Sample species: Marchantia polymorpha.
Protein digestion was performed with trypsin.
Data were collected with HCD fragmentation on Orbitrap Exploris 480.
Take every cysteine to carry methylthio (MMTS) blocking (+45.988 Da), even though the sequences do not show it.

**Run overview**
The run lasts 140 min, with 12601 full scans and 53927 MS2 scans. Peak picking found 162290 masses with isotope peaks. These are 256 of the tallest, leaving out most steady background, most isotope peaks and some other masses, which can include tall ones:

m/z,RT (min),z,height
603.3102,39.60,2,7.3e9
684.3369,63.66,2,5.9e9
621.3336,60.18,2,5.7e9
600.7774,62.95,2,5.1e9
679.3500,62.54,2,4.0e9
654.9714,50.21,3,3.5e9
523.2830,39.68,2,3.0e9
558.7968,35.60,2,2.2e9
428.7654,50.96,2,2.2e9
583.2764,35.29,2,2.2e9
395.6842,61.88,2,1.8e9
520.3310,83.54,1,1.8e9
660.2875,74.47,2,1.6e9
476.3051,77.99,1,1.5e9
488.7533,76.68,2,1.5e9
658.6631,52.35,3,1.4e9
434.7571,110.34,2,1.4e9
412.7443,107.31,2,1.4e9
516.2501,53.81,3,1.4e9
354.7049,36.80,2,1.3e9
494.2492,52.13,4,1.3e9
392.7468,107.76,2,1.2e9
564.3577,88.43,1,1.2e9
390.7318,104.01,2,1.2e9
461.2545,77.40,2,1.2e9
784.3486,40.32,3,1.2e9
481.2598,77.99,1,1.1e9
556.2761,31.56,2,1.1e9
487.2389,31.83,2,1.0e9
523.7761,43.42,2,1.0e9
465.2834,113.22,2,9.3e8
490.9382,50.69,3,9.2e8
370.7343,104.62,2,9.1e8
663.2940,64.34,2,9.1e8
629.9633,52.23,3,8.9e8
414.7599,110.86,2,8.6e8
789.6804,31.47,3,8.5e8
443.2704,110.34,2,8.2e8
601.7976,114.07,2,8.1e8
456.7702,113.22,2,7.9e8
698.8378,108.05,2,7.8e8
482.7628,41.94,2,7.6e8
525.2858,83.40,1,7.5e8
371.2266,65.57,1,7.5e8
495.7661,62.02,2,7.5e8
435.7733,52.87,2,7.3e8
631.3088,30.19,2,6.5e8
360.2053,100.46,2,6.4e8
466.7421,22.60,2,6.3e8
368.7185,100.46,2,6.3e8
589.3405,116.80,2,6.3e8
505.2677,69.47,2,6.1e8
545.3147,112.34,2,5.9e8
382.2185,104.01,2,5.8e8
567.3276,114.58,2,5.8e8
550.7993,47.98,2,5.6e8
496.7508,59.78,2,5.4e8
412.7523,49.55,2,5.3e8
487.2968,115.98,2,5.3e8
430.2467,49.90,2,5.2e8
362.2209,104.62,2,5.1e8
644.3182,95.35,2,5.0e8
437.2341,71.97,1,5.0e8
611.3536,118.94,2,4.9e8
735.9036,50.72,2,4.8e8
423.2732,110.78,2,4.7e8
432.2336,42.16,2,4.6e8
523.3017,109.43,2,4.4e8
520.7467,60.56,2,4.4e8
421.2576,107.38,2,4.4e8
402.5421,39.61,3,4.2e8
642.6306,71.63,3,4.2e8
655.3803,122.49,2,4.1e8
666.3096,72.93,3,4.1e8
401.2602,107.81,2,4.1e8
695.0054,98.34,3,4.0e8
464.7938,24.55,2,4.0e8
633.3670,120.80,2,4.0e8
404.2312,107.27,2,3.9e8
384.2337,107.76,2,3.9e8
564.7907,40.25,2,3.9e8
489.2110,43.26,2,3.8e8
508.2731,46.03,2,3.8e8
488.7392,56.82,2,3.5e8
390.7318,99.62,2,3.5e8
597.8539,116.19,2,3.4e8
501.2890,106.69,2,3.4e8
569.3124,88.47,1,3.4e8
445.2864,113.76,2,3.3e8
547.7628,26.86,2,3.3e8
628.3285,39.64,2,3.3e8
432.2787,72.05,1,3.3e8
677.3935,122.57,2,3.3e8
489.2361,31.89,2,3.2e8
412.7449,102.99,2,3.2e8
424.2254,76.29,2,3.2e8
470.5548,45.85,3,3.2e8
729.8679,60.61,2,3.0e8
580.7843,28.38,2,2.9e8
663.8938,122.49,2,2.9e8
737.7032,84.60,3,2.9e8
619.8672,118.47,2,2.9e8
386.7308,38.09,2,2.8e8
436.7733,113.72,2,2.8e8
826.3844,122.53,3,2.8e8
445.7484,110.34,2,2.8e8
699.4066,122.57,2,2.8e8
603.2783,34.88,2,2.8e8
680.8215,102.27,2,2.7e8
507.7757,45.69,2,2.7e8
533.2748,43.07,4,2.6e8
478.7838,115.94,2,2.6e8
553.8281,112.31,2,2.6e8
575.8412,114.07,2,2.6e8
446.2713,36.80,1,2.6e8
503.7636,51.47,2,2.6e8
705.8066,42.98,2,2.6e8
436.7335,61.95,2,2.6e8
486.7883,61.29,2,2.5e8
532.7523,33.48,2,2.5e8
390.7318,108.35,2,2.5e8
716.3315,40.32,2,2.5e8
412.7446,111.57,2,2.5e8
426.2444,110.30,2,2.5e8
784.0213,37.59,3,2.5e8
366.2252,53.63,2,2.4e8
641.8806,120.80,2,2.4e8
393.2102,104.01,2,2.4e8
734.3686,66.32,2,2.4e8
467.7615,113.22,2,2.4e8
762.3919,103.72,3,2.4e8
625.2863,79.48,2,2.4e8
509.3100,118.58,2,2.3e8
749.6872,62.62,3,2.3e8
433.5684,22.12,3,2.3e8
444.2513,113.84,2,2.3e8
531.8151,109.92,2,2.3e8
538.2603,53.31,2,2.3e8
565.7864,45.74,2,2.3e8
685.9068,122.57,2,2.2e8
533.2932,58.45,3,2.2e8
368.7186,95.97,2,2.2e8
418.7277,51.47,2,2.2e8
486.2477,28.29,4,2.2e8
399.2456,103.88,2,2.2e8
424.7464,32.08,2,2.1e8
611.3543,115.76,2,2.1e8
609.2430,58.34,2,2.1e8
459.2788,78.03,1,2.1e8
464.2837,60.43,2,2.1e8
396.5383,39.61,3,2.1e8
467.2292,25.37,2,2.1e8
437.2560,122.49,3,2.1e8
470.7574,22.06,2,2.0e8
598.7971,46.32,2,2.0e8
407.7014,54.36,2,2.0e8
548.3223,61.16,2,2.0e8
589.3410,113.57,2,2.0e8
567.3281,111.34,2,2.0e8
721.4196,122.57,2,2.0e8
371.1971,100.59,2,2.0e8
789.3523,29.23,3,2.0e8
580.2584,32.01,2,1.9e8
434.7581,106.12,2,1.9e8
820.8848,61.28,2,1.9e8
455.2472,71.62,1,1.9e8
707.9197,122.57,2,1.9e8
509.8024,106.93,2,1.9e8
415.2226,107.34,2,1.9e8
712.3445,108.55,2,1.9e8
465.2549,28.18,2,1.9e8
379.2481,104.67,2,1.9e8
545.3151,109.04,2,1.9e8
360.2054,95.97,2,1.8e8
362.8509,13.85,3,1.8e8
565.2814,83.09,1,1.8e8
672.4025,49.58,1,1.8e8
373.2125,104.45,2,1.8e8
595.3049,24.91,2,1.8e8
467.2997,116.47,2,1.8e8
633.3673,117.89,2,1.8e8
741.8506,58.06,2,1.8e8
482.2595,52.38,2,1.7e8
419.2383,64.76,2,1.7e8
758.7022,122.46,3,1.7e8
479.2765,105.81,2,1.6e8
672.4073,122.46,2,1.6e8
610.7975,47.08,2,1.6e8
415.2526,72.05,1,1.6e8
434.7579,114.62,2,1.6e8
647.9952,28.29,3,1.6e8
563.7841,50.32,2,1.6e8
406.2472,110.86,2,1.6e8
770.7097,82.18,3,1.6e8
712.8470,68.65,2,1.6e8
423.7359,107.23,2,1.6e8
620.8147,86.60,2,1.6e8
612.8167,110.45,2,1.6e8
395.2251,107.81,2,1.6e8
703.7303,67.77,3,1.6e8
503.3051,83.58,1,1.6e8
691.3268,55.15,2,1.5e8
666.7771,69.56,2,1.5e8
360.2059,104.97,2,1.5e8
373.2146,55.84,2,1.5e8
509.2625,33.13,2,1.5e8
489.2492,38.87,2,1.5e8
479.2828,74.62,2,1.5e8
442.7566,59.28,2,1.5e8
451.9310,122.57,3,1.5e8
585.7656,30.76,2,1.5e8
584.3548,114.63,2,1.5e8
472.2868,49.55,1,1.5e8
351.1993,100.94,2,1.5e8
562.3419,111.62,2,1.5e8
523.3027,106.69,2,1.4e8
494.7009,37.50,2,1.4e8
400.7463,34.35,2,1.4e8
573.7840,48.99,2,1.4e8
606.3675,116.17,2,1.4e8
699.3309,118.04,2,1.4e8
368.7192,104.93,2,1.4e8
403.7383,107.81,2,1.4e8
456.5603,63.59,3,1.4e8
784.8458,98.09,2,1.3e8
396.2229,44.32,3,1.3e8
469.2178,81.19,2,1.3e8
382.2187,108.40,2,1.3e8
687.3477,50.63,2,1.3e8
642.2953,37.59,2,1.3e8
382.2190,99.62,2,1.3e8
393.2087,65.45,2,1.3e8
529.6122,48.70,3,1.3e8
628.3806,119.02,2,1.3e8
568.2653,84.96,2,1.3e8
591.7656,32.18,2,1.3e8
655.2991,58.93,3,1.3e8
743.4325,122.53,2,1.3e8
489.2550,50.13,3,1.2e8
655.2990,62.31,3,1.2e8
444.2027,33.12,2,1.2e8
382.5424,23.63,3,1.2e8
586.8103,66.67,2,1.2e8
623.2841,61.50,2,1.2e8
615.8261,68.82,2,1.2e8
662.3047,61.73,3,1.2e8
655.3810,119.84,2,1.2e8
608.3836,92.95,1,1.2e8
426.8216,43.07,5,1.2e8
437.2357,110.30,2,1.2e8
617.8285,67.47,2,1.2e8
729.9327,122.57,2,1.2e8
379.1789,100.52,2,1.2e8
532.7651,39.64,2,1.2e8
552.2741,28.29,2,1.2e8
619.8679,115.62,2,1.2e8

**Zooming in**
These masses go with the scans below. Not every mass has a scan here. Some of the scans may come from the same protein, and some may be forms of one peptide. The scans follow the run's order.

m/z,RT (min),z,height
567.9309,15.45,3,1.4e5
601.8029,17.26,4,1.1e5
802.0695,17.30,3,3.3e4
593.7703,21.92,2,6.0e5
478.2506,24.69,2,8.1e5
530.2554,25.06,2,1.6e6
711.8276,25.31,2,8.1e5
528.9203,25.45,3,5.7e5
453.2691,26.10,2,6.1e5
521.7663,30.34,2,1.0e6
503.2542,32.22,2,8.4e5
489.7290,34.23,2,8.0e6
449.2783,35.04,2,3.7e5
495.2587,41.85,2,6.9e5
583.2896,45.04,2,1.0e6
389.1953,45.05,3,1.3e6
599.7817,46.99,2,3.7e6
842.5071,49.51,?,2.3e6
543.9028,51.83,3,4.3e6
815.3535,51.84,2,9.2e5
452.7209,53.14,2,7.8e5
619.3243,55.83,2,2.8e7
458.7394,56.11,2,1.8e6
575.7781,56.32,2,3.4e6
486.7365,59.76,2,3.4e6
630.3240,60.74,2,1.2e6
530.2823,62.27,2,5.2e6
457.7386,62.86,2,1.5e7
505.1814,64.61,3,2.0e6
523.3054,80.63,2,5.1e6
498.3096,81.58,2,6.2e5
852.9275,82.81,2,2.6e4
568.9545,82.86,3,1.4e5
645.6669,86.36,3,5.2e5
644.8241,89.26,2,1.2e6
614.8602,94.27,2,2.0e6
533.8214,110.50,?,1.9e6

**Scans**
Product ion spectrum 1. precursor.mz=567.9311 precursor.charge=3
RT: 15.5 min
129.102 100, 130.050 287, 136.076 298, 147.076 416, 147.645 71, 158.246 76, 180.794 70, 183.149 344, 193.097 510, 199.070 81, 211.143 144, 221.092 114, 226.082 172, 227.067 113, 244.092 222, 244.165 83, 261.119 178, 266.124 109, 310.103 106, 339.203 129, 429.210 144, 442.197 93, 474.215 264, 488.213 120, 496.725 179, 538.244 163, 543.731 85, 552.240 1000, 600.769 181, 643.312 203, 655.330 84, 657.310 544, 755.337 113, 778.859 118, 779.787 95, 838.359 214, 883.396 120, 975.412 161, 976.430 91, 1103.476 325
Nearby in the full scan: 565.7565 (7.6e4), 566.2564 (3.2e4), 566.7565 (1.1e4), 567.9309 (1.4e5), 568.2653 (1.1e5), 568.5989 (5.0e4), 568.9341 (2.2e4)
Proposed sequence: GYQSHQHHQPIQNQ, probability 0.99
Marked peaks:
147.076  y1
261.119  y2
221.092  b2
838.359  b7
975.412  b8
488.213  b8++
1103.476  b9
552.240  b9++
600.769  b10++
657.310  b11++
130.050  y1-NH3
244.092  y2-NH3
543.731  b9-NH3++
193.097  a2
183.149  internal-PI-CO
211.143  internal-PI
266.124  internal-HQ
339.203  internal-QPI
136.076  imm. Y

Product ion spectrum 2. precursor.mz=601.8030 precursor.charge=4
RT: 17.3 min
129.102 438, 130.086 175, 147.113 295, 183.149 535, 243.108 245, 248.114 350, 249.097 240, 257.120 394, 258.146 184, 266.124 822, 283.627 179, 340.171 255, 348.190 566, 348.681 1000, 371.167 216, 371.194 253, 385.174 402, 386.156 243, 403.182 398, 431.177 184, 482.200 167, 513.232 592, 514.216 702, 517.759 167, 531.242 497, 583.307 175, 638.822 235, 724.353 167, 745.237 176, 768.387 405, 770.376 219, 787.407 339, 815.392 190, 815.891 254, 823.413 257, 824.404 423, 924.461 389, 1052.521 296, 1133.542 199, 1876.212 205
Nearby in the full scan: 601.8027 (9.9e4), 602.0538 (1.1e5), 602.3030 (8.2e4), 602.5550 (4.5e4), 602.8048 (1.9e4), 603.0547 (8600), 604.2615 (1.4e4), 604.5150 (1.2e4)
Proposed sequence: QHHQPIQNQQLQHQQQQQK, probability 0.99
Marked peaks:
147.113  y1
787.407  y6
924.461  y7
1052.521  y8
583.307  y9++
768.387  y12++
266.124  b2
403.182  b3
531.242  b4
371.194  b6++
129.102  y1-H2O
130.086  y1-NH3
258.146  y2-NH3
770.376  y6-NH3
638.822  y10-NH3++
248.114  b2-H2O
249.097  b2-NH3
385.174  b3-H2O
386.156  b3-NH3
513.232  b4-H2O
514.216  b4-NH3
257.120  b4-H2O++
724.353  b6-NH3
243.108  internal-QN
371.167  internal-QNQ

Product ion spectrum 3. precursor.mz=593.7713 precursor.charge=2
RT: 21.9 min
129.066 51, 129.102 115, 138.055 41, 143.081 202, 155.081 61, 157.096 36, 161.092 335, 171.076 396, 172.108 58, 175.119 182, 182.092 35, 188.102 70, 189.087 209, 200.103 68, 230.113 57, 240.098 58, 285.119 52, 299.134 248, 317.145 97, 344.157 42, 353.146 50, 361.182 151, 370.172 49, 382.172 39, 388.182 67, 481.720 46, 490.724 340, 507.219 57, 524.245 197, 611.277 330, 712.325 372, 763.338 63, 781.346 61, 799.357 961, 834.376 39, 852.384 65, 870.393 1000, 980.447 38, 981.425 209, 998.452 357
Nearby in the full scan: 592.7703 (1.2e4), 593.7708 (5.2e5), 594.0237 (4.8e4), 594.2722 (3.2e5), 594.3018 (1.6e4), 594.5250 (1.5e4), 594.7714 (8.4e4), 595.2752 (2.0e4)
Proposed sequence: STQASTSYGER, probability 0.99
Marked peaks:
175.119  y1
361.182  y3
524.245  y4
611.277  y5
712.325  y6
799.357  y7
870.393  y8
998.452  y9
189.087  b2
317.145  b3
388.182  b4
344.157  y3-NH3
507.219  y4-NH3
781.346  y7-H2O
852.384  y8-H2O
980.447  y9-H2O
981.425  y9-NH3
490.724  y9-H2O++
171.076  b2-H2O
299.134  b3-H2O
370.172  b4-H2O
161.092  a2
172.108  internal-QA-CO
200.103  internal-QA
230.113  internal-TQ

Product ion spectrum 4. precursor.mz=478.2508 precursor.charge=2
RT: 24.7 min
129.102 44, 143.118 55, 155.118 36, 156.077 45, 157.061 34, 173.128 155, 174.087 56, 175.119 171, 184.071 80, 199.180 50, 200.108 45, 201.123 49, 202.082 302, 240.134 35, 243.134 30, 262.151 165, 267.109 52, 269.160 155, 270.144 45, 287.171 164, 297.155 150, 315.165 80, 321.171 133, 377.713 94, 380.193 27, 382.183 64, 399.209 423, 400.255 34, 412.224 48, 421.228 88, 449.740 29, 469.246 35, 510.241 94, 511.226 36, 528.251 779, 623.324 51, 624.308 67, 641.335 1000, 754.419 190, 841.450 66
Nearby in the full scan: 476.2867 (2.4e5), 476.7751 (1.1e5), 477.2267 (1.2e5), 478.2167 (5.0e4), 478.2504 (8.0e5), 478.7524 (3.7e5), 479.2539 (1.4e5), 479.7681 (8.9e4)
Proposed sequence: GGSLLEHSR, probability 0.99
Marked peaks:
175.119  y1
262.151  y2
399.209  y3
528.251  y4
641.335  y5
321.171  y5++
754.419  y6
377.713  y6++
841.450  y7
421.228  y7++
449.740  y8++
202.082  b3
315.165  b4
382.183  y3-NH3
510.241  y4-H2O
511.226  y4-NH3
623.324  y5-H2O
624.308  y5-NH3
412.224  y7-H2O++
184.071  b3-H2O
297.155  b4-H2O
174.087  a3
287.171  a4
469.246  prec-H2O++
173.128  internal-SL-CO
201.123  internal-SL
243.134  internal-LE
267.109  internal-EH
380.193  internal-LEH

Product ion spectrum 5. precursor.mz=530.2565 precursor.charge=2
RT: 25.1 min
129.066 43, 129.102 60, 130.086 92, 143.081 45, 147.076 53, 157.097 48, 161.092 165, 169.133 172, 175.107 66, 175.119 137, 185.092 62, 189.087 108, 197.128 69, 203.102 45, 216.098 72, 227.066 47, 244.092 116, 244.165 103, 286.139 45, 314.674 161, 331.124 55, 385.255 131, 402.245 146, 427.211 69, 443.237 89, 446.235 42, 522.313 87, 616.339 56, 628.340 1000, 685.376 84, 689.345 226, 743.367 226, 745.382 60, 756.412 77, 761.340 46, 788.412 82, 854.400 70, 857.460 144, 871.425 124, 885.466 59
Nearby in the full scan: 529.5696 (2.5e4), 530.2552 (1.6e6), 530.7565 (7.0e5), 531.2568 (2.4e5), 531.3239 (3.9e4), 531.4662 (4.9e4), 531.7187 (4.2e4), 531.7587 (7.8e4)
Proposed sequence: TSQDPEGAVR, probability 0.99
Marked peaks:
175.119  y1
402.245  y4
628.340  y6
314.674  y6++
743.367  y7
871.425  y8
189.087  b2
854.400  y8-NH3
427.211  y8-H2O++
161.092  a2
129.066  internal-GA
216.098  internal-SQ
244.092  internal-QD
331.124  internal-SQD

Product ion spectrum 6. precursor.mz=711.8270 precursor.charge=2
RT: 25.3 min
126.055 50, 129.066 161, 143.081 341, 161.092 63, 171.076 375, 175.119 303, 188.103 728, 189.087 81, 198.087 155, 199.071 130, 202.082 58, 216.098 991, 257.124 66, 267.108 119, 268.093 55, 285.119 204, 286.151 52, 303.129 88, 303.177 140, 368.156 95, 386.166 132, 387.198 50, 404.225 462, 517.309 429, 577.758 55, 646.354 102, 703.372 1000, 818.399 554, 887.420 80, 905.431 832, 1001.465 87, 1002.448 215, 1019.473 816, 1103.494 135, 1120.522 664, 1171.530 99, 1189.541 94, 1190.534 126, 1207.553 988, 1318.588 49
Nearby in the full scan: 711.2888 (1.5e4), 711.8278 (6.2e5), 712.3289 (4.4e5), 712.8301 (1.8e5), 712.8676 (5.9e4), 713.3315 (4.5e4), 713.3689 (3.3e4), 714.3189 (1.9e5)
Proposed sequence: NTSTNSDGEITQR, probability 0.99
Marked peaks:
175.119  y1
303.177  y2
404.225  y3
517.309  y4
646.354  y5
703.372  y6
818.399  y7
905.431  y8
1019.473  y9
1120.522  y10
1207.553  y11
216.098  b2
303.129  b3
286.151  y2-NH3
387.198  y3-NH3
887.420  y8-H2O
1001.465  y9-H2O
1002.448  y9-NH3
1103.494  y10-NH3
1189.541  y11-H2O
1190.534  y11-NH3
198.087  b2-H2O
199.071  b2-NH3
285.119  b3-H2O
386.166  b4-H2O
188.103  a2
161.092  internal-TS-CO
171.076  internal-TS-H2O
189.087  internal-TS
202.082  internal-NS

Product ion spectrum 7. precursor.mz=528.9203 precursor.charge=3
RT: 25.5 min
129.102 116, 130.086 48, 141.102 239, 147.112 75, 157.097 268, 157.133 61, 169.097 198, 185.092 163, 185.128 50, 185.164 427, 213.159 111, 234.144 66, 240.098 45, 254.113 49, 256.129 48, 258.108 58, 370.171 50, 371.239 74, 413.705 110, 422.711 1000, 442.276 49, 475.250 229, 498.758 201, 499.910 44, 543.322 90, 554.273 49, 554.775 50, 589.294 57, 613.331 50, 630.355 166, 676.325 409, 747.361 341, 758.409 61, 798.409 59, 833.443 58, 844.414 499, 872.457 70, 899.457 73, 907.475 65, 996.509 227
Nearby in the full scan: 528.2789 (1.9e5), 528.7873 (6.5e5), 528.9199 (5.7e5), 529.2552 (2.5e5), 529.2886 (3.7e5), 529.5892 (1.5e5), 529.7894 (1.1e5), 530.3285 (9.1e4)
Proposed sequence: SPSSTEPTANHELSK, probability 0.99
Marked peaks:
147.112  y1
234.144  y2
613.331  y5
798.409  y7
899.457  y8
996.509  y9
498.758  y9++
499.910  y14+++
185.092  b2
129.102  y1-H2O
130.086  y1-NH3
554.273  y10-H2O++
254.113  b3-H2O
157.097  a2
554.775  y10-H2O++ 13C

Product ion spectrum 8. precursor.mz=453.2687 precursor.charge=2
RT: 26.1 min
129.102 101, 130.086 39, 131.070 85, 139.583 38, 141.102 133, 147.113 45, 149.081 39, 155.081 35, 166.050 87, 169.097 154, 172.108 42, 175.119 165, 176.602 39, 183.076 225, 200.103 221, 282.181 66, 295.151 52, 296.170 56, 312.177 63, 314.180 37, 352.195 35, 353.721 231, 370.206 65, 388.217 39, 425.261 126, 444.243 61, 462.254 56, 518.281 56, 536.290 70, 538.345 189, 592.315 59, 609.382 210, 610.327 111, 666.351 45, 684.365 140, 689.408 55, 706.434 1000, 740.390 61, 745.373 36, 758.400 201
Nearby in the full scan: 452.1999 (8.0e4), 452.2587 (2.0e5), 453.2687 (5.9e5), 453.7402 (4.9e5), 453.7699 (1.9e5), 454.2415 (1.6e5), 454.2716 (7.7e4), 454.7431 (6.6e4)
Proposed sequence: AQPAIIHR, probability 0.99
Marked peaks:
175.119  y1
312.177  y2
425.261  y3
538.345  y4
609.382  y5
706.434  y6
353.721  y6++
200.103  b2
295.151  y2-NH3
689.408  y6-NH3
183.076  b2-NH3
172.108  a2
141.102  internal-PA-CO
169.097  internal-PA
282.181  internal-PAI

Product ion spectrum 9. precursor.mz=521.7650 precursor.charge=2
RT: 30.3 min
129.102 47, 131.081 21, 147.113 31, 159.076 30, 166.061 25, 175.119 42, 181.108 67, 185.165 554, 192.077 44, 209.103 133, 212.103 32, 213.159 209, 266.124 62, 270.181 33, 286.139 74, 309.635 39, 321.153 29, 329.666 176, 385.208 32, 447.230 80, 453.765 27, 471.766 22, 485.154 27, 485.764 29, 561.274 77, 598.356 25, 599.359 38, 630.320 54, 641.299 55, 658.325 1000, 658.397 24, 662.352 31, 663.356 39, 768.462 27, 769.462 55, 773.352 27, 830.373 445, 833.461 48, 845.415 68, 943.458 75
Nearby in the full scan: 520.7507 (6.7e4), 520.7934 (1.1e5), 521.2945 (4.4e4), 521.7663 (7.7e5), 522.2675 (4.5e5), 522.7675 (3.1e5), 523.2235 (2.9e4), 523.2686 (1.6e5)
Proposed sequence: VLGDPNGSAGR, probability 0.99
Marked peaks:
175.119  y1
447.230  y5
561.274  y6
658.325  y7
329.666  y7++
773.352  y8
830.373  y9
943.458  y10
213.159  b2
270.181  b3
385.208  b4
641.299  y7-NH3
321.153  y7-NH3++
185.165  a2
131.081  internal-SA-CO
159.076  internal-SA
212.103  internal-PN
286.139  internal-LGD

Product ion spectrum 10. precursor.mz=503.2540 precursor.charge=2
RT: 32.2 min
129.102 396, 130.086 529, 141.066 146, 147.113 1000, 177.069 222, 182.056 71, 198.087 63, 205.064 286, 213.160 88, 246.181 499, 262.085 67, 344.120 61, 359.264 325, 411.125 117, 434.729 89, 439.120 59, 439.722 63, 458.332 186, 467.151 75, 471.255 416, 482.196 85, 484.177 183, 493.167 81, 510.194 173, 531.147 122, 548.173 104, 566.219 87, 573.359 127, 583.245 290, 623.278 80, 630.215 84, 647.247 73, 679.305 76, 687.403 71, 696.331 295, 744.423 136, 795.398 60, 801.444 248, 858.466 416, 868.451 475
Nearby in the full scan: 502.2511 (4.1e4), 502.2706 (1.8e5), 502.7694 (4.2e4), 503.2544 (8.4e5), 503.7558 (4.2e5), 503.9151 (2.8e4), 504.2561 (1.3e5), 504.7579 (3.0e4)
Proposed sequence: M(ox)GGGNDVLVK, probability 0.99
Marked peaks:
147.113  y1
246.181  y2
359.264  y3
458.332  y4
573.359  y5
687.403  y6
744.423  y7
801.444  y8
858.466  y9
205.064  b2
262.085  b3
548.173  b6
647.247  b7
129.102  y1-H2O
130.086  y1-NH3
141.066  b2-CH4SO
198.087  b3-CH4SO
484.177  b6-CH4SO
531.147  b6-NH3
583.245  b7-CH4SO
630.215  b7-NH3
696.331  b8-CH4SO
795.398  b9-CH4SO
177.069  a2
471.255  prec-CH4SO++
213.160  internal-VL
344.120  internal-GGND

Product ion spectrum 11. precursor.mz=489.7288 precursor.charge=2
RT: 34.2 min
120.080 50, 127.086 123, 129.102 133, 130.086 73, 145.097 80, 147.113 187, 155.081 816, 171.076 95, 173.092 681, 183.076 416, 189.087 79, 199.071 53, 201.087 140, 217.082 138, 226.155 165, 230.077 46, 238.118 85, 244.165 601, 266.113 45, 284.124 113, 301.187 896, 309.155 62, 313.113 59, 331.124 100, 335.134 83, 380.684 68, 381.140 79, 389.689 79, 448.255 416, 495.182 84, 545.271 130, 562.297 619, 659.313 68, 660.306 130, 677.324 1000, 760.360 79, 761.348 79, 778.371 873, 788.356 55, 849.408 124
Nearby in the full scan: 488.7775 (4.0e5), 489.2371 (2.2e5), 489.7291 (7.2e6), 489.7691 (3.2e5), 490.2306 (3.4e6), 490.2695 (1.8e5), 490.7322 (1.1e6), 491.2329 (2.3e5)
Proposed sequence: EATDNFGPK, probability 0.99
Marked peaks:
147.113  y1
244.165  y2
301.187  y3
448.255  y4
562.297  y5
677.324  y6
778.371  y7
389.689  y7++
849.408  y8
201.087  b2
129.102  y1-H2O
130.086  y1-NH3
226.155  y2-H2O
545.271  y5-NH3
659.313  y6-H2O
760.360  y7-H2O
761.348  y7-NH3
380.684  y7-H2O++
183.076  b2-H2O
284.124  b3-H2O
173.092  a2
127.086  internal-GP-CO
155.081  internal-GP
189.087  internal-TD-CO
199.071  internal-TD-H2O
217.082  internal-TD
230.077  internal-DN
313.113  internal-TDN-H2O
331.124  internal-TDN
120.080  imm. F

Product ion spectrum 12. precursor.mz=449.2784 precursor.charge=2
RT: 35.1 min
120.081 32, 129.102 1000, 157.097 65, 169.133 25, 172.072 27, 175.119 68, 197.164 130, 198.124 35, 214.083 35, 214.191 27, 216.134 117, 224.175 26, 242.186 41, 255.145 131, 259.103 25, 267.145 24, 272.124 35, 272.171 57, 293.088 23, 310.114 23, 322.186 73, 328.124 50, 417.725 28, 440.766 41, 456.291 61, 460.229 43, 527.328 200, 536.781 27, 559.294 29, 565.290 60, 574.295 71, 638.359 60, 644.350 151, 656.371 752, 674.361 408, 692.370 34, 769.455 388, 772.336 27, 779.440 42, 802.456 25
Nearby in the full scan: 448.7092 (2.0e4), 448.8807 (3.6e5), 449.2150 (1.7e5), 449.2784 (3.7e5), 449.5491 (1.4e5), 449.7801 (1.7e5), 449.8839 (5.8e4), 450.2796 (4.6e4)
Proposed sequence: KIEAALPR, probability 0.99
Marked peaks:
175.119  y1
272.171  y2
456.291  y4
527.328  y5
656.371  y6
769.455  y7
242.186  b2
255.145  y2-NH3
638.359  y6-H2O
224.175  b2-H2O
214.191  a2
440.766  prec-NH3++
272.124  internal-EAA

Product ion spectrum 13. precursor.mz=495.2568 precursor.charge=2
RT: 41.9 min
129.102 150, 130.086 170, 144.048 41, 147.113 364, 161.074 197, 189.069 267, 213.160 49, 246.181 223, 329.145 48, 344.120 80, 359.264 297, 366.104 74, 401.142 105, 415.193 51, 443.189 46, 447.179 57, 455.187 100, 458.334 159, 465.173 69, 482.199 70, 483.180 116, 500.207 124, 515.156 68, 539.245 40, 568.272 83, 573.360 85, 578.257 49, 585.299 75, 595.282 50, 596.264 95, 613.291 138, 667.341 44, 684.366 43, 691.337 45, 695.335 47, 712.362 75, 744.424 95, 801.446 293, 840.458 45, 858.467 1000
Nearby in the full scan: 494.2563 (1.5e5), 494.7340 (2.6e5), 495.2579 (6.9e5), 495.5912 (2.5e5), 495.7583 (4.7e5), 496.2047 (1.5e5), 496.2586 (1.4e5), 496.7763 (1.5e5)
Compared with scan 10, this peptide measures about 15.99 Da lighter. The peaks in common include scan 10's y1, y2, y3, y4, y5, y7, y8 and y9. Moved by the same mass: that scan's b2 to 189.069.
Proposed sequence: MGGGNDVLVK, probability 0.99
Marked peaks:
147.113  y1
246.181  y2
359.264  y3
458.334  y4
573.360  y5
744.424  y7
801.446  y8
858.467  y9
189.069  b2
129.102  y1-H2O
130.086  y1-NH3
840.458  y9-H2O
515.156  b6-NH3
161.074  a2
213.160  internal-VL
329.145  internal-NDV
344.120  internal-GGND

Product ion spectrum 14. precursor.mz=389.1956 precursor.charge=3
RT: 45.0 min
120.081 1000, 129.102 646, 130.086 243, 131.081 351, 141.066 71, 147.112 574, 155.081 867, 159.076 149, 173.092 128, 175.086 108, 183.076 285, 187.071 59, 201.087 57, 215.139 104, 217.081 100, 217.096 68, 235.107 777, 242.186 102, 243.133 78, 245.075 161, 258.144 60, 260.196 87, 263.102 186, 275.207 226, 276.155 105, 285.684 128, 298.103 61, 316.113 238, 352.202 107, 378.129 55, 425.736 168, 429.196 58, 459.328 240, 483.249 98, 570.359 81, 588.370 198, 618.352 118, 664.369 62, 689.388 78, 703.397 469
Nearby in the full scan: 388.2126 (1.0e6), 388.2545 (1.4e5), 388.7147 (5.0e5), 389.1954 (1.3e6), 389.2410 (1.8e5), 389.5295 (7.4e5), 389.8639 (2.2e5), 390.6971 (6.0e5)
Proposed sequence: EADFDEALKK, probability 0.99
Marked peaks:
147.112  y1
275.207  y2
459.328  y4
588.370  y5
703.397  y6
352.202  y6++
425.736  y7++
483.249  y8++
201.087  b2
316.113  b3
129.102  y1-H2O
130.086  y1-NH3
570.359  y5-H2O
285.684  y5-H2O++
183.076  b2-H2O
298.103  b3-H2O
173.092  a2
159.076  internal-AD-CO
187.071  internal-AD
217.081  internal-DE-CO
235.107  internal-DF-CO
242.186  internal-LK
245.075  internal-DE
263.102  internal-DF
378.129  internal-DFD
429.196  internal-DEAL
120.081  imm. F

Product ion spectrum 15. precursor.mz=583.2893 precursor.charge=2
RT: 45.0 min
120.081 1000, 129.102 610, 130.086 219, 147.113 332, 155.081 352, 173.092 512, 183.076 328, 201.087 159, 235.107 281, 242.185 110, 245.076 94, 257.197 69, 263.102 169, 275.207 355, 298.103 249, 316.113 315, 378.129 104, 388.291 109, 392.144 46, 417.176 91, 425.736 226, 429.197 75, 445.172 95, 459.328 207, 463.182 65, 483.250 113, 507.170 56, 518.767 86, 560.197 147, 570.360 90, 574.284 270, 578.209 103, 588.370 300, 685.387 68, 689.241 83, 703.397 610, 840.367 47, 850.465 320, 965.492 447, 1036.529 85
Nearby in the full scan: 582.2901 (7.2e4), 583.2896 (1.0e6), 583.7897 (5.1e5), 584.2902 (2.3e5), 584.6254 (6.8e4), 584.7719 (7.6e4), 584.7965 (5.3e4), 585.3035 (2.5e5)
The same neutral mass as scan 14, in a different charge state and at about the same time. Shared peaks include scan 14's b3, y1, y2, y4, y5, y6, y7++ and y8++.
Proposed sequence: EADFDEALKK, probability 0.99
Marked peaks:
147.113  y1
275.207  y2
388.291  y3
459.328  y4
588.370  y5
703.397  y6
850.465  y7
425.736  y7++
965.492  y8
483.250  y8++
1036.529  y9
518.767  y9++
201.087  b2
316.113  b3
463.182  b4
578.209  b5
129.102  y1-H2O
130.086  y1-NH3
257.197  y2-H2O
570.360  y5-H2O
685.387  y6-H2O
183.076  b2-H2O
298.103  b3-H2O
445.172  b4-H2O
560.197  b5-H2O
689.241  b6-H2O
173.092  a2
574.284  prec-H2O++
235.107  internal-DF-CO
242.185  internal-LK
245.076  internal-DE
263.102  internal-DF
378.129  internal-DFD
392.144  internal-FDE
429.197  internal-DEAL
507.170  internal-DFDE
120.081  imm. F

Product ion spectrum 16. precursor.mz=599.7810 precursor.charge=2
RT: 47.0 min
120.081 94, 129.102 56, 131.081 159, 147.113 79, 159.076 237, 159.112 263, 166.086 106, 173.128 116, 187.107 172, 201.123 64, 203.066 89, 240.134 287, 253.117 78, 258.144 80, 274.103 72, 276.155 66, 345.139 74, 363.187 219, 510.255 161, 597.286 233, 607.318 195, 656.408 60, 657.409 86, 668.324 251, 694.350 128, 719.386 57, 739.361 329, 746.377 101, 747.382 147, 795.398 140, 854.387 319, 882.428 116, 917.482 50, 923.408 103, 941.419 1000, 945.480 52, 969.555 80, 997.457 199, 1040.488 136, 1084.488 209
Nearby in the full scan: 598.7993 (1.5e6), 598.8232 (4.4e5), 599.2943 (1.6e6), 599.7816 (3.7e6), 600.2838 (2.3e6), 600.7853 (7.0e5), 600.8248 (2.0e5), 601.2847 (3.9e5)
Proposed sequence: ASVSDAASFSEK, probability 0.99
Marked peaks:
147.113  y1
276.155  y2
363.187  y3
510.255  y4
597.286  y5
668.324  y6
739.361  y7
854.387  y8
941.419  y9
1040.488  y10
159.076  b2
258.144  b3
923.408  b10
129.102  y1-H2O
240.134  b3-H2O
131.081  a2
159.112  internal-SV-CO
187.107  internal-SV
203.066  internal-SD
274.103  internal-SDA
345.139  internal-SDAA
120.081  imm. F

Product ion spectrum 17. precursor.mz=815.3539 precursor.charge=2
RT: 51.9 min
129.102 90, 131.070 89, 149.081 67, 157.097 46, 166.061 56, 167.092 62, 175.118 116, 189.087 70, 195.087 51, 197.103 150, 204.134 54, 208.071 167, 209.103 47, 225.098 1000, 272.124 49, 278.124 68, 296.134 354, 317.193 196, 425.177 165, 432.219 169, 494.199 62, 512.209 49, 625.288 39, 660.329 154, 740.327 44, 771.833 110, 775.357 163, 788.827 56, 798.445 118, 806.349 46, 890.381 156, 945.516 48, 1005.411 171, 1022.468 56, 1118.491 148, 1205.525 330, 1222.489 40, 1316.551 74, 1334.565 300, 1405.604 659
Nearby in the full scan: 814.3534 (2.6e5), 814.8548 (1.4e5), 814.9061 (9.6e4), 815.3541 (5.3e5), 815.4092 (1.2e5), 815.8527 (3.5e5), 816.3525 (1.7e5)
Proposed sequence: SHAESLDDDLDDAAR, probability 0.99
Marked peaks:
175.118  y1
317.193  y3
432.219  y4
660.329  y6
775.357  y7
890.381  y8
1005.411  y9
1118.491  y10
1205.525  y11
1334.565  y12
1405.604  y13
771.833  y14++
225.098  b2
296.134  b3
425.177  b4
512.209  b5
625.288  b6
1316.551  y12-H2O
278.124  b3-H2O
494.199  b5-H2O
197.103  a2
806.349  prec-H2O++
209.103  internal-HA

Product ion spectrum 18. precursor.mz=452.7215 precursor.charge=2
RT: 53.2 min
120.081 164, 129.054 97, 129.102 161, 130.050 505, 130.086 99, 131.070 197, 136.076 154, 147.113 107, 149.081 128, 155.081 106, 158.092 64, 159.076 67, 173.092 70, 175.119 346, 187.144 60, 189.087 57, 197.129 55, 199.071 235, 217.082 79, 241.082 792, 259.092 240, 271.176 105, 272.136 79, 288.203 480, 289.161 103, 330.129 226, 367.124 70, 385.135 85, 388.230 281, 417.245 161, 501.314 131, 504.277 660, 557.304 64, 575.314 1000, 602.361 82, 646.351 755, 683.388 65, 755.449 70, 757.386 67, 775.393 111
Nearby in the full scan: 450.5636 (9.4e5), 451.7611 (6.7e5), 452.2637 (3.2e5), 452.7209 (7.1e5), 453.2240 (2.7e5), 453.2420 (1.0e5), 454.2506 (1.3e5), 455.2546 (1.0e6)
Proposed sequence: (ac)-SEAASELR, probability 0.99
Marked peaks:
175.119  y1
288.203  y2
417.245  y3
504.277  y4
575.314  y5
646.351  y6
775.393  y7
130.050  b1
259.092  b2
330.129  b3
158.092  y1-NH3
271.176  y2-NH3
557.304  y5-H2O
757.386  y7-H2O
241.082  b2-H2O
159.076  internal-AS
189.087  internal-SE-CO
199.071  internal-SE-H2O
217.082  internal-SE

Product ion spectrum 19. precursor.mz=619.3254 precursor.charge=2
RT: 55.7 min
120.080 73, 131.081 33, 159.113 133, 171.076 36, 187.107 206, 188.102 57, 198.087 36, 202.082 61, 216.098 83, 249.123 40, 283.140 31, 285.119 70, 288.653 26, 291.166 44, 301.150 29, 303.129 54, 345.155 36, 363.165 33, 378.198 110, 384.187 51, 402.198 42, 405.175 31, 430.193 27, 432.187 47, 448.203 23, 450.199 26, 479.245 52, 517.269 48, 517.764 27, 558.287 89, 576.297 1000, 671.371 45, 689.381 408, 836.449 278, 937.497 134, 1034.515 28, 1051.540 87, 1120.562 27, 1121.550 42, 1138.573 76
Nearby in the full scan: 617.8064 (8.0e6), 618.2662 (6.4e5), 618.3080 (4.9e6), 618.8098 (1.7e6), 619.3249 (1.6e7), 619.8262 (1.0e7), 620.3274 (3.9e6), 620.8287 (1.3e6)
Proposed sequence: VSNTFLPTSGSK, probability 0.99
Marked peaks:
291.166  y3
378.198  y4
479.245  y5
576.297  y6
288.653  y6++
689.381  y7
836.449  y8
937.497  y9
1051.540  y10
1138.573  y11
187.107  b2
301.150  b3
402.198  b4
558.287  y6-H2O
671.371  y7-H2O
1034.515  y10-NH3
517.269  y10-H2O++
517.764  y10-NH3++
1120.562  y11-H2O
1121.550  y11-NH3
283.140  b3-H2O
384.187  b4-H2O
159.113  a2
188.102  internal-NT-CO
198.087  internal-NT-H2O
202.082  internal-SN
216.098  internal-NT
249.123  internal-TF
285.119  internal-SNT-H2O
303.129  internal-SNT
345.155  internal-NTF-H2O
363.165  internal-NTF
430.193  internal-PTSGS
450.199  internal-SNTF
120.080  imm. F

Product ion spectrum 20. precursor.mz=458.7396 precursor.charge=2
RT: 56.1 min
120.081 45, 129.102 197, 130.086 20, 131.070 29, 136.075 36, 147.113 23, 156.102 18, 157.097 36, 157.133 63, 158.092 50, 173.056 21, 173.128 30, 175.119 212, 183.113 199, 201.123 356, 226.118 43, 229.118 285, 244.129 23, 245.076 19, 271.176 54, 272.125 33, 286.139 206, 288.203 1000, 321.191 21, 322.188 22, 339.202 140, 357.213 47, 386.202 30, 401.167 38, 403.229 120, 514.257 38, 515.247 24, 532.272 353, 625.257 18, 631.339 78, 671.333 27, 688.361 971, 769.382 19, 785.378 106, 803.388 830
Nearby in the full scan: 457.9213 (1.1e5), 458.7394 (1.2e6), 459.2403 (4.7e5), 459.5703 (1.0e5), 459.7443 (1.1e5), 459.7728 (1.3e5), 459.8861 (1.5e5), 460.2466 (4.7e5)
Proposed sequence: LDGVEDLR, probability 0.99
Marked peaks:
175.119  y1
288.203  y2
403.229  y3
532.272  y4
631.339  y5
688.361  y6
803.388  y7
229.118  b2
286.139  b3
158.092  y1-NH3
271.176  y2-NH3
386.202  y3-NH3
515.247  y4-NH3
671.333  y6-NH3
785.378  y7-H2O
201.123  a2
129.102  internal-GV-CO
157.097  internal-GV
173.056  internal-DG
245.076  internal-ED
272.125  internal-DGV
401.167  internal-DGVE

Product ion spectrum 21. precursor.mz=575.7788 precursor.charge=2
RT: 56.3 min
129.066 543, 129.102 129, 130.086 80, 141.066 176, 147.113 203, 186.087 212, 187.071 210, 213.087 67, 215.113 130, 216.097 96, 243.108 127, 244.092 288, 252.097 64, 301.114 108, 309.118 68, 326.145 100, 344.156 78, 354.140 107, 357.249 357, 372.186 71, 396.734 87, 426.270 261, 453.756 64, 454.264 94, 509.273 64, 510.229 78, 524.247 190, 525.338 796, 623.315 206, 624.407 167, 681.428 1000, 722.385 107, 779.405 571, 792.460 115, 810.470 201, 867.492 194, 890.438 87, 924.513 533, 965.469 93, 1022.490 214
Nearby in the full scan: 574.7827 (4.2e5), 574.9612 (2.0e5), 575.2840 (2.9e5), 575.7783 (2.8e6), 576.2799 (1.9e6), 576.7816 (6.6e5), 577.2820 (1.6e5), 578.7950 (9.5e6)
Proposed sequence: GAGGEGVVS(ph)PLK, probability 0.99
Marked peaks:
147.113  y1
357.249  y3
524.247  y4
623.315  y5
722.385  y6
779.405  y7
965.469  y9
1022.490  y10
129.066  b2
186.087  b3
243.108  b4
129.102  y1-H2O
130.086  y1-NH3
426.270  y4-H3PO4
525.338  y5-H3PO4
624.407  y6-H3PO4
681.428  y7-H3PO4
810.470  y8-H3PO4
890.438  y8-H2O
867.492  y9-H3PO4
924.513  y10-H3PO4
354.140  b5-H2O
510.229  b7-H2O
215.113  a4
187.071  internal-GE
244.092  internal-GGE
301.114  internal-GGEG

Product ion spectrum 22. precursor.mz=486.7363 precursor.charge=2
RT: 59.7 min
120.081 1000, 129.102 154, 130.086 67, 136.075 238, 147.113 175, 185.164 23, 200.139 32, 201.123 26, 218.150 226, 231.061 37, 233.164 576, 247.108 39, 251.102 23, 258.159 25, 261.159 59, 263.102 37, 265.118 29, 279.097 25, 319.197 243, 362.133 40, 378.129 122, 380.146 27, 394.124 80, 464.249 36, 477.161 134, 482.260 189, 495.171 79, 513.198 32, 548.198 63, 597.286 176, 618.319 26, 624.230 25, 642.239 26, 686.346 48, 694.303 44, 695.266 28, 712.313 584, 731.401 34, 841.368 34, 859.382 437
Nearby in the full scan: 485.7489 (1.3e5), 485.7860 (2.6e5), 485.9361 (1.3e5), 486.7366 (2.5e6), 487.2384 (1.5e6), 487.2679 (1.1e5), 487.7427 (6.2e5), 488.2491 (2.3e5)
Proposed sequence: LFDDYTAK, probability 0.99
Marked peaks:
147.113  y1
218.150  y2
319.197  y3
482.260  y4
597.286  y5
712.313  y6
859.382  y7
261.159  b2
129.102  y1-H2O
130.086  y1-NH3
200.139  y2-H2O
201.123  y2-NH3
464.249  y4-H2O
694.303  y6-H2O
841.368  y7-H2O
233.164  a2
231.061  internal-DD
247.108  internal-YT-H2O
251.102  internal-DY-CO
263.102  internal-FD
265.118  internal-YT
279.097  internal-DY
362.133  internal-DYT-H2O
378.129  internal-FDD
380.146  internal-DYT
394.124  internal-DDY
495.171  internal-DDYT
120.081  imm. F
136.075  imm. Y

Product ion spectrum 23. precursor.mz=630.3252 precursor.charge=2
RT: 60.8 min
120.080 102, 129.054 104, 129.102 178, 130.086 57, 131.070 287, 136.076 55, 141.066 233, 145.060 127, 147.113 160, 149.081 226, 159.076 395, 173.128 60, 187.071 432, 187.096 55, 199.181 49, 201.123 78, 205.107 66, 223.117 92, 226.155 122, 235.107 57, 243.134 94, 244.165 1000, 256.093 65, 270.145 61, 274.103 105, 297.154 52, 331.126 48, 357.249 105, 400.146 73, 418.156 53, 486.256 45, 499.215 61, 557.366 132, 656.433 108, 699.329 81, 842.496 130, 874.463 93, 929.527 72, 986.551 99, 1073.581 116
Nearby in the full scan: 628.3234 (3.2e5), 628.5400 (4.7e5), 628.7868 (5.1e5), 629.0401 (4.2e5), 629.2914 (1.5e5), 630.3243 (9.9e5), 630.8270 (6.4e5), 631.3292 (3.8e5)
Proposed sequence: GESGSGEVSLIPK, probability 0.99
Marked peaks:
147.113  y1
244.165  y2
357.249  y3
557.366  y5
656.433  y6
842.496  y8
929.527  y9
986.551  y10
1073.581  y11
187.071  b2
274.103  b3
331.126  b4
418.156  b5
129.102  y1-H2O
130.086  y1-NH3
226.155  y2-H2O
256.093  b3-H2O
400.146  b5-H2O
159.076  a2
145.060  internal-SG
173.128  internal-SL-CO
201.123  internal-SL

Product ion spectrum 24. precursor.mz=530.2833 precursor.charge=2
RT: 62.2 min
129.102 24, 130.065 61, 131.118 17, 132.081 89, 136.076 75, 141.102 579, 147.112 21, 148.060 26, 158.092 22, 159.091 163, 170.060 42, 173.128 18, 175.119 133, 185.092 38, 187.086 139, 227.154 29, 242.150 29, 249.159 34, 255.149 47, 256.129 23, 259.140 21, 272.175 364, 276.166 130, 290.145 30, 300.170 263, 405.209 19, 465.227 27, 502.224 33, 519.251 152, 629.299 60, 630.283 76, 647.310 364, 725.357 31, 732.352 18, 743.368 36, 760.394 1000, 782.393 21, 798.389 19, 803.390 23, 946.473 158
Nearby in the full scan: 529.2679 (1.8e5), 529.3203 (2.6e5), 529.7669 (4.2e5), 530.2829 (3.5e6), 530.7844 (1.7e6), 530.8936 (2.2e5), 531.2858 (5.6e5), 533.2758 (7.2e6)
Proposed sequence: LWLQNETR, probability 0.99
Marked peaks:
175.119  y1
276.166  y2
405.209  y3
519.251  y4
647.310  y5
760.394  y6
946.473  y7
300.170  b2
158.092  y1-NH3
259.140  y2-NH3
502.224  y4-NH3
629.299  y5-H2O
630.283  y5-NH3
743.368  y6-NH3
465.227  y7-NH3++
272.175  a2
242.150  internal-LQ
159.091  imm. W

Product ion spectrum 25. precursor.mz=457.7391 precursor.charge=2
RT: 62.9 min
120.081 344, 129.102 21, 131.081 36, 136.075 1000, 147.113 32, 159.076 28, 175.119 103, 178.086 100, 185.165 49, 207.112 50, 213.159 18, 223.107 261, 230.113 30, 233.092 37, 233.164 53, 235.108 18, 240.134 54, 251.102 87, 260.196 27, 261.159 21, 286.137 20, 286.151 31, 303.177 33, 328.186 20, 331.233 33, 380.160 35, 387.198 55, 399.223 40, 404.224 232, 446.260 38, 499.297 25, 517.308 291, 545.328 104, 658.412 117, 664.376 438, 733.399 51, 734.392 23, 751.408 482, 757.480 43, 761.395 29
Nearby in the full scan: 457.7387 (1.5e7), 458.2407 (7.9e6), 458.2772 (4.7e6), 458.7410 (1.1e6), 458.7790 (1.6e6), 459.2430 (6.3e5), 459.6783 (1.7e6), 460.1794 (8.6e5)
Proposed sequence: YSFLTQR, probability 0.99
Marked peaks:
175.119  y1
303.177  y2
404.224  y3
517.308  y4
664.376  y5
751.408  y6
251.102  b2
286.151  y2-NH3
387.198  y3-NH3
499.297  y4-H2O
733.399  y6-H2O
233.092  b2-H2O
380.160  b3-H2O
223.107  a2
207.112  internal-SF-CO
230.113  internal-TQ
233.164  internal-FL-CO
235.108  internal-SF
261.159  internal-FL
120.081  imm. F
136.075  imm. Y
Probable co-eluting peptide: GTVIVDALK (2+, m/z 458.28): y1 147.113, b2 159.076, y2 260.196, y3 331.233, y4 446.260, y5 545.328, y6 658.412, y7 757.480

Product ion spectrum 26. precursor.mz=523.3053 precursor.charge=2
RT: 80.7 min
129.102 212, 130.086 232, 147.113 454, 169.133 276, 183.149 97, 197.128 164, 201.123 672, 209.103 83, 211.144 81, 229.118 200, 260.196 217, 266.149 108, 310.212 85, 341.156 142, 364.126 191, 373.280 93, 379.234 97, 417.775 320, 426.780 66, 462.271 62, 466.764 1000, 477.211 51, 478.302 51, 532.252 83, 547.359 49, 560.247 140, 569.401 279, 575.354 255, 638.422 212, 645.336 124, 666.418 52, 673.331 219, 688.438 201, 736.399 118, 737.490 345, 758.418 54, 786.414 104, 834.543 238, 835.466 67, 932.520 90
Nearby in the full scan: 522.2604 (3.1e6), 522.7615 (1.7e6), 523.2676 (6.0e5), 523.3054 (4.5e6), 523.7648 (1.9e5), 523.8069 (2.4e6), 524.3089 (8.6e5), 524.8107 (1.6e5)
Proposed sequence: IPVS(ph)PVIIK, probability 0.99
Marked peaks:
147.113  y1
260.196  y2
373.280  y3
569.401  y5
736.399  y6
835.466  y7
932.520  y8
466.764  y8++
211.144  b2
310.212  b3
477.211  b4
673.331  b6
786.414  b7
129.102  y1-H2O
130.086  y1-NH3
638.422  y6-H3PO4
737.490  y7-H3PO4
834.543  y8-H3PO4
417.775  y8-H3PO4++
379.234  b4-H3PO4
575.354  b6-H3PO4
688.438  b7-H3PO4
183.149  a2
645.336  a6
758.418  a7
169.133  internal-PV-CO
197.128  internal-PV
364.126  internal-PVS(ph)
560.247  internal-PVS(ph)PV

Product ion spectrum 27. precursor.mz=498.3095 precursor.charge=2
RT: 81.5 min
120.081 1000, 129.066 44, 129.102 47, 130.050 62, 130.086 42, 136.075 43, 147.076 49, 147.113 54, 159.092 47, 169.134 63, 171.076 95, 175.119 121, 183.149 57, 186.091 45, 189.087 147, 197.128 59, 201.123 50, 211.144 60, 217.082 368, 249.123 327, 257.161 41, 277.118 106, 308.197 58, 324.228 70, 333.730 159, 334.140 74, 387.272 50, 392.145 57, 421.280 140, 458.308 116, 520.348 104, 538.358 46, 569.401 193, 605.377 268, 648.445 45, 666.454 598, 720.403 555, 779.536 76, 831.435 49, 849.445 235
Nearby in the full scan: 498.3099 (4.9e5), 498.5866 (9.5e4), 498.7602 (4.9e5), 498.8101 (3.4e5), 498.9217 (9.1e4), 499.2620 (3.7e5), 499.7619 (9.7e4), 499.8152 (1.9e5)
Proposed sequence: TDLPPLLVK, probability 0.99
Marked peaks:
147.113  y1
569.401  y5
666.454  y6
333.730  y6++
779.536  y7
217.082  b2
129.102  y1-H2O
130.086  y1-NH3
189.087  a2
308.197  internal-LPP
324.228  internal-PLL
421.280  internal-LPPL
520.348  internal-PPLLV
Probable co-eluting peptide: FEDFALVR (2+, m/z 498.76): y1 175.119, b2 277.118, y3 387.272, b3 392.145, y4 458.308, y5 605.377, y6 720.403, y7 849.445

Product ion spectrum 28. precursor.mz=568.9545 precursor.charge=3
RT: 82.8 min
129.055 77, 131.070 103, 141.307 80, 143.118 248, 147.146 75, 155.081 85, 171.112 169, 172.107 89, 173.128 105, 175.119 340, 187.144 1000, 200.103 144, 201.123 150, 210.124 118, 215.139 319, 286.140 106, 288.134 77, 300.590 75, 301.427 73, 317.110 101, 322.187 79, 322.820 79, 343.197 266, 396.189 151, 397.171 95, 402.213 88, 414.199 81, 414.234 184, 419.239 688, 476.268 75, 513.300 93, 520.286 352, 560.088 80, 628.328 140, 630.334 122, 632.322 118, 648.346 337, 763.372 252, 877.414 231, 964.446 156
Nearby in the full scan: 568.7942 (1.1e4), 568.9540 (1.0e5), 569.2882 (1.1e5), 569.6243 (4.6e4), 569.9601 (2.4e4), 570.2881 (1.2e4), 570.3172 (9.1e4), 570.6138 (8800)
Proposed sequence: TLQAVDLSNDQTPFR, probability 0.99
Marked peaks:
175.119  y1
322.187  y2
419.239  y3
210.124  y3++
520.286  y4
648.346  y5
763.372  y6
877.414  y7
964.446  y8
215.139  b2
343.197  b3
414.234  b4
513.300  b5
628.328  b6
402.213  y3-NH3
630.334  y5-H2O
187.144  a2
143.118  internal-AV-CO
171.112  internal-AV
172.107  internal-QA-CO
173.128  internal-LS-CO
200.103  internal-QA
201.123  internal-LS
286.140  internal-AVD
317.110  internal-SND
414.199  internal-QAVD

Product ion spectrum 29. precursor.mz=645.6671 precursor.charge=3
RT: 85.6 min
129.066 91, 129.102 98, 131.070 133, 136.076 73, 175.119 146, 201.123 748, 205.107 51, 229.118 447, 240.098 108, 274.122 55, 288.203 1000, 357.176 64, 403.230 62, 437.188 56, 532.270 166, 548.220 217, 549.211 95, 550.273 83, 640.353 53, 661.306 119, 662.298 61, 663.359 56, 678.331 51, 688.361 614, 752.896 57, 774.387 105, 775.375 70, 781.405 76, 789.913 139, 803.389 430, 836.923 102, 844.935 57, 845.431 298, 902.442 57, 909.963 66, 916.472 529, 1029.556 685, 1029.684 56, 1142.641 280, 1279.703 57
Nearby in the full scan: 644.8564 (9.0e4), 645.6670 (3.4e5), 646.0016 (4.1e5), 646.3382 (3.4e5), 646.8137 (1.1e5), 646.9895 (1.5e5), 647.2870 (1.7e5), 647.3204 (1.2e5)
Compared with scan 20, this peptide measures about 1018.51 Da heavier. Recurring here: scan 20's y1, y2, y3, y4, y6 and y7.
Proposed sequence: VEQGGANHILLDGVEDLR, probability 0.99
Marked peaks:
175.119  y1
288.203  y2
403.230  y3
532.270  y4
688.361  y6
803.389  y7
916.472  y8
1029.556  y9
1142.641  y10
1279.703  y11
640.353  y11++
789.913  y15++
229.118  b2
357.176  b3
752.896  y14-NH3++
781.405  y15-NH3++
844.935  y16-H2O++
845.431  y16-NH3++
201.123  a2
129.066  internal-GA

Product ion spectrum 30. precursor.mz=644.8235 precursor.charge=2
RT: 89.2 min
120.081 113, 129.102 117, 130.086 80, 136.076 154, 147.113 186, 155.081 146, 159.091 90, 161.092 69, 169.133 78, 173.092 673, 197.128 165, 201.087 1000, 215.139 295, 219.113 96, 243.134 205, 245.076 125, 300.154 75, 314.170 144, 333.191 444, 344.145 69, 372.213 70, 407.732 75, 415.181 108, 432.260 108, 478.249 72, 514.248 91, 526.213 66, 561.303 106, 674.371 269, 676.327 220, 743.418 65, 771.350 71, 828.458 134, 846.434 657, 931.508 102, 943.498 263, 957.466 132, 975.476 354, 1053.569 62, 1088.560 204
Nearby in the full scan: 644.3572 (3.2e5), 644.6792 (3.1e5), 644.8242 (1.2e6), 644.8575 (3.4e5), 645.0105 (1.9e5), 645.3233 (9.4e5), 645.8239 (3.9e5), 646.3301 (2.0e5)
Proposed sequence: AELEGIDEVWK, probability 0.99
Marked peaks:
147.113  y1
333.191  y2
432.260  y3
561.303  y4
676.327  y5
846.434  y7
975.476  y8
1088.560  y9
201.087  b2
314.170  b3
129.102  y1-H2O
130.086  y1-NH3
957.466  y8-H2O
173.092  a2
215.139  internal-EL-CO
243.134  internal-EL
245.076  internal-DE
300.154  internal-LEG
344.145  internal-DEV
415.181  internal-EGID
159.091  imm. W

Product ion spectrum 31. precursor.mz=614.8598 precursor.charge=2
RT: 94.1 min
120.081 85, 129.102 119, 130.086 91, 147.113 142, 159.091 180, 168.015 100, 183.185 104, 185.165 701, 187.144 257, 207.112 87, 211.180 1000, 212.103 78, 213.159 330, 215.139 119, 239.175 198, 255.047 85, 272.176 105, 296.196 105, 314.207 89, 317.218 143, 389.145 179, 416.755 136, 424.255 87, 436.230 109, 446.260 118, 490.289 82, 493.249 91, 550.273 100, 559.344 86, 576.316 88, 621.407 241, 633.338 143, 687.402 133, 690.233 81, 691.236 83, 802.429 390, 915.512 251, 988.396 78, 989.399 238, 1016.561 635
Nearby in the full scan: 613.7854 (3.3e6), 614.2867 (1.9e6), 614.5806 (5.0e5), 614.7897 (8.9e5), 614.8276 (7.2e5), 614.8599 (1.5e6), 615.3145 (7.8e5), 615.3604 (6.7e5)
Proposed sequence: VLTLDQLEGLK, probability 0.99
Marked peaks:
147.113  y1
317.218  y3
446.260  y4
559.344  y5
687.402  y6
802.429  y7
915.512  y8
1016.561  y9
213.159  b2
314.207  b3
129.102  y1-H2O
130.086  y1-NH3
296.196  b3-H2O
185.165  a2
187.144  internal-LT-CO
215.139  internal-LT

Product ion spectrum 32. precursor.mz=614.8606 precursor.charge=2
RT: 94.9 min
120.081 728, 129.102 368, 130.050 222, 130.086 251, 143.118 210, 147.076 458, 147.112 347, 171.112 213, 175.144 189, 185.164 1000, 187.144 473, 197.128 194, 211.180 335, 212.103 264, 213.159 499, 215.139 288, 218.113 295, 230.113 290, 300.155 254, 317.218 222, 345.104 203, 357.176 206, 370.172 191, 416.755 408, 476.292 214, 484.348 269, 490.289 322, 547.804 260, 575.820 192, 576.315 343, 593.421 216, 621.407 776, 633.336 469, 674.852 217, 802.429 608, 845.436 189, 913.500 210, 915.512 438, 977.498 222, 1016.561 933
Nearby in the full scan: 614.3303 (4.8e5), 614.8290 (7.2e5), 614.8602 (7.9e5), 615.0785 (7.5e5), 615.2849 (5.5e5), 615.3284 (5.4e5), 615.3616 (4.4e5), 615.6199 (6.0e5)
Same precursor as scan 31. Shared peaks include scan 31's b2, y1, y3, y7, y8 and y9.
Proposed sequence: VLTLDQLEGLK, probability 0.99
Marked peaks:
147.112  y1
317.218  y3
802.429  y7
915.512  y8
1016.561  y9
213.159  b2
129.102  y1-H2O
130.086  y1-NH3
185.164  a2
300.155  internal-LEG
357.176  internal-LDQ

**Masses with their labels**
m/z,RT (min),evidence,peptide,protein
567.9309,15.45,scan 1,GYQSHQHHQPIQNQ,protein-serine/threonine phosphatase (A0A176W3E7)
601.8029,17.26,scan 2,QHHQPIQNQQLQHQQQQQK,protein-serine/threonine phosphatase (A0A176W3E7)
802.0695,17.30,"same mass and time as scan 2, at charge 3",QHHQPIQNQQLQHQQQQQK,protein-serine/threonine phosphatase (A0A176W3E7)
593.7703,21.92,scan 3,STQASTSYGER,Mitochondrial carrier protein (A0A176WNQ9)
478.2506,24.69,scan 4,GGSLLEHSR,protein-serine/threonine phosphatase (A0A176W3E7)
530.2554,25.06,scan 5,TSQDPEGAVR,Exocyst complex component Sec8 (A0A176VWR5)
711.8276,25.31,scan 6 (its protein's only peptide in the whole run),NTSTNSDGEITQR,RING-type E3 ubiquitin transferase (A0A176WGY8) (rests on one peptide)
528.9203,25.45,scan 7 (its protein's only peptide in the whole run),SPSSTEPTANHELSK,histone deacetylase (A0AAF6AS55) (rests on one peptide)
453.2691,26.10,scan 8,AQPAIIHR,Protein kinase domain-containing protein (A0AAF6C0T5)
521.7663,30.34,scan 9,VLGDPNGSAGR,protein-serine/threonine phosphatase (A0A176W3E7)
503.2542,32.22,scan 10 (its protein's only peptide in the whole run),M(ox)GGGNDVLVK,Uncharacterized protein (A0AAF6BS44) (rests on one peptide)
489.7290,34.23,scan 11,EATDNFGPK,Protein kinase domain-containing protein (A0AAF6C0T5)
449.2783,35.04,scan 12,KIEAALPR,RNA cytidine acetyltransferase (A0A2R6X7W2)
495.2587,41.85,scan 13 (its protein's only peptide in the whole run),MGGGNDVLVK,Uncharacterized protein (A0AAF6BS44) (rests on one peptide)
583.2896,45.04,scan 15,EADFDEALKK,RNA cytidine acetyltransferase (A0A2R6X7W2)
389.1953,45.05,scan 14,EADFDEALKK,RNA cytidine acetyltransferase (A0A2R6X7W2)
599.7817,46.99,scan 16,ASVSDAASFSEK,Exocyst complex component Sec8 (A0A176VWR5)
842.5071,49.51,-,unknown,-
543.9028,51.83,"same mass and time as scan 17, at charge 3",SHAESLDDDLDDAAR,RNA cytidine acetyltransferase (A0A2R6X7W2)
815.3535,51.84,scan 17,SHAESLDDDLDDAAR,RNA cytidine acetyltransferase (A0A2R6X7W2)
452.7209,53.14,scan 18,(ac)-SEAASELR,Mitochondrial carrier protein (A0A176WNQ9)
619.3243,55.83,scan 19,VSNTFLPTSGSK,protein-serine/threonine phosphatase (A0A176W3E7)
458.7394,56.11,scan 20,LDGVEDLR,protein-serine/threonine phosphatase (A0A176W3E7)
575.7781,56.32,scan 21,GAGGEGVVS(ph)PLK,protein-serine/threonine phosphatase (A0A176W3E7)
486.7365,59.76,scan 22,LFDDYTAK,Protein kinase domain-containing protein (A0AAF6C0T5)
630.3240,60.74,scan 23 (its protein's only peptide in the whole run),GESGSGEVSLIPK,2-hydroxyacyl-CoA lyase (A0A176W849) (rests on one peptide)
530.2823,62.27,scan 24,LWLQNETR,protein-serine/threonine phosphatase (A0A176W3E7)
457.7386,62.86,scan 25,YSFLTQR,protein-serine/threonine phosphatase (A0A176W3E7)
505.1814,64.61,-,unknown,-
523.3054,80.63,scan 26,IPVS(ph)PVIIK,protein-serine/threonine phosphatase (A0A176W3E7)
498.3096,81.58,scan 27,TDLPPLLVK,RNA cytidine acetyltransferase (A0A2R6X7W2)
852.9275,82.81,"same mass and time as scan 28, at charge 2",TLQAVDLSNDQTPFR,protein-serine/threonine phosphatase (A0A176W3E7)
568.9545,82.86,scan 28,TLQAVDLSNDQTPFR,protein-serine/threonine phosphatase (A0A176W3E7)
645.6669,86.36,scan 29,VEQGGANHILLDGVEDLR,protein-serine/threonine phosphatase (A0A176W3E7)
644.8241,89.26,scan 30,AELEGIDEVWK,Exocyst complex component Sec8 (A0A176VWR5)
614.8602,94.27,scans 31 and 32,VLTLDQLEGLK,protein-serine/threonine phosphatase (A0A176W3E7)
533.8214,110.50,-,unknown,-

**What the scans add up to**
- Scans 1, 2, 4, 9, 19, 20, 21, 24, 25, 26, 28, 29, 31 and 32: 13 peptides of protein-serine/threonine phosphatase (AXG93_2779s1160, A0A176W3E7). These scans cover residues 109-141, 207-218, 231-237, 360-374, 388-398, 502-509, 572-612 and 623-631 of its 682 residues.
- Scans 3 and 18: 2 peptides of Mitochondrial carrier protein (AXG93_2891s1300, A0A176WNQ9). These scans cover residues 2-9 and 18-28 of its 343 residues.
- Scans 5, 16 and 30: 3 peptides of Exocyst complex component Sec8 (AXG93_197s1040, A0A176VWR5). These scans cover residues 15-25, 40-49 and 497-508 of its 1099 residues.
- Scans 8, 11 and 22: 3 peptides of Protein kinase domain-containing protein (Mp_7g17560, A0AAF6C0T5). These scans cover residues 69-77, 196-203 and 212-219 of its 369 residues.
- Scans 12, 14, 15, 17 and 27: 4 peptides of RNA cytidine acetyltransferase (MARPO_0031s0153, A0A2R6X7W2). These scans cover residues 689-697, 921-928, 936-950 and 978-987 of its 1039 residues.